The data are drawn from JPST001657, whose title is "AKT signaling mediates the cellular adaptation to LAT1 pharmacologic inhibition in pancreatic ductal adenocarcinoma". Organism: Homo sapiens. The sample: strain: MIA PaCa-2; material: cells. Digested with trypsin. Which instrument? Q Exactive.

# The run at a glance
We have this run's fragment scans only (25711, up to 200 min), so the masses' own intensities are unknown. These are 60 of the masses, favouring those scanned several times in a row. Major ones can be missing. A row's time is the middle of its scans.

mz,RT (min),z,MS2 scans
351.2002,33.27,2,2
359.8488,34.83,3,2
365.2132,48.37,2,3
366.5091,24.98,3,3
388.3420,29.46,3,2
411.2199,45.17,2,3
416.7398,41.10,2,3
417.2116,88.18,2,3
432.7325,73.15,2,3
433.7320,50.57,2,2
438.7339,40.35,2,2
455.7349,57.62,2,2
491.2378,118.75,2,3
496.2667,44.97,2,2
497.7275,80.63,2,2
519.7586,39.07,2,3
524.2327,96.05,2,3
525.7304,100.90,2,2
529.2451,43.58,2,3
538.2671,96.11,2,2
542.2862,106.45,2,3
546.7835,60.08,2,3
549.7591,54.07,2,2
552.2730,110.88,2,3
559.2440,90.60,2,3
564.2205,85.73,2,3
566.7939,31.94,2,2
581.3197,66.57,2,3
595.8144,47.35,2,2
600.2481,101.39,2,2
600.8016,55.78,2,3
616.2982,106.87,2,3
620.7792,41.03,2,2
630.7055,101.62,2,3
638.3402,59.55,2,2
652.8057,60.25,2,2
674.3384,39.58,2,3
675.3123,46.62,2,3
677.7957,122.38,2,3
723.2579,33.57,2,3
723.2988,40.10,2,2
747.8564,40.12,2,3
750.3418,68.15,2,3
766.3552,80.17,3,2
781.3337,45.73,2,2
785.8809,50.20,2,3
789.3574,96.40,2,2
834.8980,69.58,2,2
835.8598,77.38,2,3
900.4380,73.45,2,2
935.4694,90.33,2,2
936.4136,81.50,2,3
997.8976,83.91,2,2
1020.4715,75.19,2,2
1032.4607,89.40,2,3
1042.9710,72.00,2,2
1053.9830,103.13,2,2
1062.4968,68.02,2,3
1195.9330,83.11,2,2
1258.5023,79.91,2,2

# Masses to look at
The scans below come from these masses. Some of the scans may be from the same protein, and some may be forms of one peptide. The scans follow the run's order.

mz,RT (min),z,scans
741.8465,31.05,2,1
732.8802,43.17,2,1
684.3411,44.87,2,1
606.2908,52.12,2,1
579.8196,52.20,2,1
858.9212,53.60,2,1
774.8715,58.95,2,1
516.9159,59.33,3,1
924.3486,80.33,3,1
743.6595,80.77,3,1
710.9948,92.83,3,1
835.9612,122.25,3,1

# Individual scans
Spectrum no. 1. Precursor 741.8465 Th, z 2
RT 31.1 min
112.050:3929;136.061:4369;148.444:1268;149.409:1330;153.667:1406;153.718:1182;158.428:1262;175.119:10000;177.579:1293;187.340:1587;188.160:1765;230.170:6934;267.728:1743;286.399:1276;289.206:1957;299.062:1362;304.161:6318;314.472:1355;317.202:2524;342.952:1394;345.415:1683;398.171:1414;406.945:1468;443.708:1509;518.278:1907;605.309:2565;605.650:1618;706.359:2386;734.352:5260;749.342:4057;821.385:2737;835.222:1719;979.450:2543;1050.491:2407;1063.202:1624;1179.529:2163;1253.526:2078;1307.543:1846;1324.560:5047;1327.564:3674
Candidate: (tmt)-SGSGSESTGAEER (99%)
Assigned peaks: 175.119 [y1]; 304.161 [y2]; 749.342 [y7]; 317.202 [b1]; 518.278 [b4]; 605.309 [b5]; 734.352 [b6]; 821.385 [b7]; 979.450 [b9]; 1050.491 [b10]; 1179.529 [b11]; 289.206 [a1]; 706.359 [a6]; 230.170 [intact tag]

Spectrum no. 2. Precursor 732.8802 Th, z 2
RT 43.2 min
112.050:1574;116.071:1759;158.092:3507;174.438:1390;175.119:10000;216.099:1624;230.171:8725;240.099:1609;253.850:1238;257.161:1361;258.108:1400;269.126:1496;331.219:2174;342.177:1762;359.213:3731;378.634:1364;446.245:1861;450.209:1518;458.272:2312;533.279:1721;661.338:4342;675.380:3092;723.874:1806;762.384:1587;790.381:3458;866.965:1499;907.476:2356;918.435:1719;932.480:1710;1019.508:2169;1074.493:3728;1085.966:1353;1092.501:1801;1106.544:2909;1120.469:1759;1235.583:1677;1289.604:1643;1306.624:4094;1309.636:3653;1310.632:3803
Candidate: (tmt)-ESSQEQSSVVR (99%)
Assigned peaks: 175.119 [y1]; 675.380 [y6]; 932.480 [y8]; 1019.508 [y9]; 1106.544 [y10]; 359.213 [b1]; 446.245 [b2]; 533.279 [b3]; 661.338 [b4]; 790.381 [b5]; 918.435 [b6]; 1092.501 [b8]; 158.092 [y1-NH3]; 257.161 [y2-NH3]; 1074.493 [b8-H2O]; 331.219 [a1]; 762.384 [a5]; 723.874 [p-H2O++]; 216.099 [internal SQ]; 240.099 [internal QE-H2O]; 258.108 [internal QE]; 230.171 [intact tag]

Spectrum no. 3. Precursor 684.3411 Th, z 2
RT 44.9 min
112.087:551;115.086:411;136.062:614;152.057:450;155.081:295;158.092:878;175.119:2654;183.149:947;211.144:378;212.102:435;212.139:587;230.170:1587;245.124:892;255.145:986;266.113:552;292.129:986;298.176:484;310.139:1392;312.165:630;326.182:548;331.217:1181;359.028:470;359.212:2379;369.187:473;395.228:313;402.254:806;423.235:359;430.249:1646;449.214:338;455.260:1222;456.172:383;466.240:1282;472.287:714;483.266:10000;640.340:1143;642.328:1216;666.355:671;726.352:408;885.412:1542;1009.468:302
Candidate: (tmt)-EAPDQDPGGPR (99%)
Assigned peaks: 175.119 [y1]; 483.266 [y5]; 726.352 [y7]; 1009.468 [y10]; 359.212 [b1]; 430.249 [b2]; 642.328 [b4]; 885.412 [b6]; 158.092 [y1-NH3]; 255.145 [y2-NH3]; 312.165 [y3-NH3]; 369.187 [y4-NH3]; 466.240 [y5-NH3]; 331.217 [a1]; 402.254 [a2]; 155.081 [internal PG]; 212.102 [internal PGG]; 456.172 [internal PDQD]; 112.087 [R-NH3 immonium]; 230.170 [intact tag]

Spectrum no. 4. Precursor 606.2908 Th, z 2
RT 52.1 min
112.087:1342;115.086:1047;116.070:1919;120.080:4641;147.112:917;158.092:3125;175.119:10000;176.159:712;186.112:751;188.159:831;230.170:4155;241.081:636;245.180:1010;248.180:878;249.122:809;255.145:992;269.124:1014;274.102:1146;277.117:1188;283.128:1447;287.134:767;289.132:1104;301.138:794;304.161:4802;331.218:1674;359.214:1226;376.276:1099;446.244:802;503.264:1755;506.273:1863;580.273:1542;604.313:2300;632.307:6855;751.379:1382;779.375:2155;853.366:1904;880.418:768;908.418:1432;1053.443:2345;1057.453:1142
Candidate: (tmt)-ESGEFEER (99%)
Assigned peaks: 175.119 [y1]; 304.161 [y2]; 580.273 [y4]; 853.366 [y7]; 359.214 [b1]; 446.244 [b2]; 503.264 [b3]; 632.307 [b4]; 779.375 [b5]; 908.418 [b6]; 158.092 [y1-NH3]; 287.134 [y2-NH3]; 331.218 [a1]; 604.313 [a4]; 751.379 [a5]; 880.418 [a6]; 249.122 [internal EF-CO]; 274.102 [internal SGE]; 277.117 [internal EF]; 112.087 [R-NH3 immonium]; 120.080 [F immonium]; 230.170 [intact tag]

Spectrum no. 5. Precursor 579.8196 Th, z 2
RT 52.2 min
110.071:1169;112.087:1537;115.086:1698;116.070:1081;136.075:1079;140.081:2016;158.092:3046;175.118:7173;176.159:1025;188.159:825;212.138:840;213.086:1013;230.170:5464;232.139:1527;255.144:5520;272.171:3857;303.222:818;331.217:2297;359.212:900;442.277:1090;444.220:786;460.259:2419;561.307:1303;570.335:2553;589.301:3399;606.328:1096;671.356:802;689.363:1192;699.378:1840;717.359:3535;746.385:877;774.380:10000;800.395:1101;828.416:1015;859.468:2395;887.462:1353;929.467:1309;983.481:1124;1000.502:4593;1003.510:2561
Candidate: (tmt)-TEEQGIPR (99%)
Assigned peaks: 175.118 [y1]; 272.171 [y2]; 442.277 [y4]; 570.335 [y5]; 699.378 [y6]; 828.416 [y7]; 331.217 [b1]; 460.259 [b2]; 589.301 [b3]; 717.359 [b4]; 774.380 [b5]; 887.462 [b6]; 158.092 [y1-NH3]; 255.144 [y2-NH3]; 303.222 [a1]; 561.307 [a3]; 689.363 [a4]; 746.385 [a5]; 859.468 [a6]; 112.087 [R-NH3 immonium]; 230.170 [intact tag]

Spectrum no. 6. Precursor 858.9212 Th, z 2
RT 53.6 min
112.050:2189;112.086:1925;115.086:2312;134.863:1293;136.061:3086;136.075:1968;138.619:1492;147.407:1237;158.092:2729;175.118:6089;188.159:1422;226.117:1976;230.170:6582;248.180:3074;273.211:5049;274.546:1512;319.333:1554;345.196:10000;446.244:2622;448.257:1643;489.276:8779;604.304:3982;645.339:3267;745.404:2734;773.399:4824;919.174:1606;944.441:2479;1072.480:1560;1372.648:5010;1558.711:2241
Candidate: (tmt)-N(deam)TAGAQPQDDSIGGR (99%)
Assigned peaks: 175.118 [y1]; 489.276 [y5]; 604.304 [y6]; 944.441 [y9]; 1372.648 [y14]; 345.196 [b1]; 446.244 [b2]; 645.339 [b5]; 773.399 [b6]; 158.092 [y1-NH3]; 745.404 [a6]; 226.117 [internal QP]; 112.086 [R-NH3 immonium]; 230.170 [intact tag]

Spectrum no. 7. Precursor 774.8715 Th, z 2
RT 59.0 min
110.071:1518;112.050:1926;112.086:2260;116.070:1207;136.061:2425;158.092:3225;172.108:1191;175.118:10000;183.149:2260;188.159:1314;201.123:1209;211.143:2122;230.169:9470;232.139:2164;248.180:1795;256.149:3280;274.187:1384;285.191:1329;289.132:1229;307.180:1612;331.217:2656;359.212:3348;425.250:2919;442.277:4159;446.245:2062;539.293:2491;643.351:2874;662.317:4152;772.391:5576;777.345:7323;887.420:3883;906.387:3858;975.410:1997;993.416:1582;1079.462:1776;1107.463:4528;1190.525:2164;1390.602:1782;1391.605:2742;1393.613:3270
Candidate: (tmt)-ESTDDESNPLGR (99%)
Assigned peaks: 175.118 [y1]; 232.139 [y2]; 442.277 [y4]; 643.351 [y6]; 772.391 [y7]; 887.420 [y8]; 1190.525 [y11]; 359.212 [b1]; 446.245 [b2]; 662.317 [b4]; 777.345 [b5]; 906.387 [b6]; 993.416 [b7]; 1107.463 [b8]; 158.092 [y1-NH3]; 425.250 [y4-NH3]; 539.293 [y5-NH3]; 975.410 [b7-H2O]; 331.217 [a1]; 1079.462 [a8]; 183.149 [internal PL-CO]; 211.143 [internal PL]; 112.086 [R-NH3 immonium]; 230.169 [intact tag]

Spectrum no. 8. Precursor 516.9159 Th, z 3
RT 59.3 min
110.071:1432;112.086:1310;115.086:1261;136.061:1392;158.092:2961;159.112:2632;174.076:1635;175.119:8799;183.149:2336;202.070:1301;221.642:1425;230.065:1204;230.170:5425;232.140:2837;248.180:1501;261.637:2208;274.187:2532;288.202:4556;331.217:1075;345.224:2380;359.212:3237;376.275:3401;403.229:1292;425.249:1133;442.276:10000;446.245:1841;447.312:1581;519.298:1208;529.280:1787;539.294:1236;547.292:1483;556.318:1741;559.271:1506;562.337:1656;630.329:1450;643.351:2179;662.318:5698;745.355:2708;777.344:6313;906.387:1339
Same neutral mass as scan 7, in a different charge state and at about the same time. Shared peaks include scan 7's b2, b4, b5, b6, y1, y2, y4 and y6.
Candidate: (tmt)-ESTDDESNPLGR (99%)
Assigned peaks: 175.119 [y1]; 232.140 [y2]; 345.224 [y3]; 442.276 [y4]; 221.642 [y4++]; 556.318 [y5]; 643.351 [y6]; 359.212 [b1]; 446.245 [b2]; 547.292 [b3]; 662.318 [b4]; 777.344 [b5]; 906.387 [b6]; 158.092 [y1-NH3]; 425.249 [y4-NH3]; 539.294 [y5-NH3]; 529.280 [b3-H2O]; 331.217 [a1]; 519.298 [a3]; 112.086 [R-NH3 immonium]; 230.170 [intact tag]

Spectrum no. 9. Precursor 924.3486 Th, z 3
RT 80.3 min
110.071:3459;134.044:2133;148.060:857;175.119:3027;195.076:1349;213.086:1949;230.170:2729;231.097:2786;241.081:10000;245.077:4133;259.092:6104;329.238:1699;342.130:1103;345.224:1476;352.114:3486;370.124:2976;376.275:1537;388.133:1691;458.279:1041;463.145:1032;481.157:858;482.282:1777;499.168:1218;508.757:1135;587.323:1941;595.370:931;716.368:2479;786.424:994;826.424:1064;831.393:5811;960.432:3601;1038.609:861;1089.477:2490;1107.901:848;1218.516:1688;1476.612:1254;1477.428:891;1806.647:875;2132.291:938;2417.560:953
Candidate: (tmt)-VEEEDEEEEEEEEEEEEEED (99%)
Assigned peaks: 134.044 [y1]; 329.238 [b1]; 458.279 [b2]; 587.323 [b3]; 716.368 [b4]; 831.393 [b5]; 960.432 [b6]; 1089.477 [b7]; 1218.516 [b8]; 1476.612 [b10]; 245.077 [y2-H2O]; 370.124 [internal EEE-H2O]; 388.133 [internal EEE]; 230.170 [intact tag]

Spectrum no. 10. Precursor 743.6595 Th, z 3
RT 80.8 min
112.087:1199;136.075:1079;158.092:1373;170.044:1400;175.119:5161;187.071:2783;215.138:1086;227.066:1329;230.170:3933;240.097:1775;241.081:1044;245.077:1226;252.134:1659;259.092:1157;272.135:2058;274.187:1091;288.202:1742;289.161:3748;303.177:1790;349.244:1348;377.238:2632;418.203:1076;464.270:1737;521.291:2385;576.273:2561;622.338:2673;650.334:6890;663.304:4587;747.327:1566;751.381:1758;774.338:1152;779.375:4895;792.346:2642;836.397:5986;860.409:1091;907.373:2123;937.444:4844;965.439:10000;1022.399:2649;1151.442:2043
Candidate: (tmt)-FSGEEGEIEDDESGTENR (99%)
Assigned peaks: 175.119 [y1]; 289.161 [y2]; 418.203 [y3]; 576.273 [y5]; 663.304 [y6]; 792.346 [y7]; 907.373 [y8]; 1022.399 [y9]; 1151.442 [y10]; 377.238 [b1]; 464.270 [b2]; 521.291 [b3]; 650.334 [b4]; 779.375 [b5]; 836.397 [b6]; 965.439 [b7]; 158.092 [y1-NH3]; 272.135 [y2-NH3]; 774.338 [y7-H2O]; 349.244 [a1]; 622.338 [a4]; 751.381 [a5]; 937.444 [a7]; 187.071 [internal GE]; 227.066 [internal ED-H2O]; 241.081 [internal EE-H2O]; 245.077 [internal ED]; 259.092 [internal EE]; 112.087 [R-NH3 immonium]; 230.170 [intact tag]

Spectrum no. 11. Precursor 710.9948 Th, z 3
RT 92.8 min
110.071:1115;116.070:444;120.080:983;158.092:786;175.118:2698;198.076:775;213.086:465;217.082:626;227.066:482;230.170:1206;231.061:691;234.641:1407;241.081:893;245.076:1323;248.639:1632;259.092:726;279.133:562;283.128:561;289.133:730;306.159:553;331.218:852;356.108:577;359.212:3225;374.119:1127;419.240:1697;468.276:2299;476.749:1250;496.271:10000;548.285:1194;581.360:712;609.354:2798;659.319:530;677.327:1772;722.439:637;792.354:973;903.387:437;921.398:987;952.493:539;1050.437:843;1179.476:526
Candidate: (tmt)-EHLLDDEEEDEEIMR (99%)
Assigned peaks: 175.118 [y1]; 306.159 [y2]; 419.240 [y3]; 548.285 [y4]; 677.327 [y5]; 792.354 [y6]; 921.398 [y7]; 1050.437 [y8]; 1179.476 [y9]; 359.212 [b1]; 496.271 [b2]; 248.639 [b2++]; 609.354 [b3]; 722.439 [b4]; 952.493 [b6]; 476.749 [b6++]; 158.092 [y1-NH3]; 289.133 [y2-NH3]; 659.319 [y5-H2O]; 903.387 [y7-H2O]; 331.218 [a1]; 468.276 [a2]; 581.360 [a3]; 217.082 [internal DE-CO]; 227.066 [internal DE-H2O]; 231.061 [internal DD]; 241.081 [internal EE-H2O]; 245.076 [internal DE]; 259.092 [internal EE]; 356.108 [internal DEE-H2O]; 374.119 [internal DEE]; 110.071 [H immonium]; 230.170 [intact tag]

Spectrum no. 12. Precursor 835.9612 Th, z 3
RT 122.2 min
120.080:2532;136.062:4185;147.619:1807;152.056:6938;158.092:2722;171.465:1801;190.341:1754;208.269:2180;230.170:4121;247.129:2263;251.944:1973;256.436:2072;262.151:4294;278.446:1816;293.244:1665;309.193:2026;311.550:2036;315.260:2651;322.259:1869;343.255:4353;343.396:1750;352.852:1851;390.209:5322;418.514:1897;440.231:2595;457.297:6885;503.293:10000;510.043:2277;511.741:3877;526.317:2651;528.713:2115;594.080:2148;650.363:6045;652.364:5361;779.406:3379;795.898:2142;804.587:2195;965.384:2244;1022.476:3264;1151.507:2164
Candidate: (tmt)-INS(ph)S(ph)GES(ph)GDES(ph)DEFLQSR (85%); else another sequence or form (15%)
Assigned peaks: 262.151 [y2]; 390.209 [y3]; 503.293 [y4]; 650.363 [y5]; 779.406 [y6]; 343.255 [b1]; 457.297 [b2]; 158.092 [y1-NH3]; 526.317 [b3-H3PO4]; 315.260 [a1]; 120.080 [F immonium]; 230.170 [intact tag]

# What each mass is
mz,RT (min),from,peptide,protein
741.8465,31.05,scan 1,(tmt)-SGSGSESTGAEER,TRIP12
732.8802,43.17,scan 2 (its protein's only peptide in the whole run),(tmt)-ESSQEQSSVVR,KLK6 (rests on one peptide)
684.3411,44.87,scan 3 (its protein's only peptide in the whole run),(tmt)-EAPDQDPGGPR,DUS2 (rests on one peptide)
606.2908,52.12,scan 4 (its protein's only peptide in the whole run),(tmt)-ESGEFEER,TEP1 (rests on one peptide)
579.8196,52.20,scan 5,(tmt)-TEEQGIPR,ACIN1
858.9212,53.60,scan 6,(tmt)-N(deam)TAGAQPQDDSIGGR,TRIP12
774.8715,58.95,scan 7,(tmt)-ESTDDESNPLGR,TRIP12
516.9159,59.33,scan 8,(tmt)-ESTDDESNPLGR,TRIP12
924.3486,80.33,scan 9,(tmt)-VEEEDEEEEEEEEEEEEEED,HMGB3
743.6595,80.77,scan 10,(tmt)-FSGEEGEIEDDESGTENR,THRAP3
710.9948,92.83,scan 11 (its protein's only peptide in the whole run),(tmt)-EHLLDDEEEDEEIMR,WDR7 (rests on one peptide)
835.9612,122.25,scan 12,(tmt)-INS(ph)S(ph)GES(ph)GDES(ph)DEFLQSR,EIF5B

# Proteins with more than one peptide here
- Scans 1, 6, 7 and 8: 3 peptides of E3 ubiquitin-protein ligase TRIP12 (TRIP12, Q14669). These scans cover residues 19-33, 159-171 and 1375-1386 of its 1992 residues.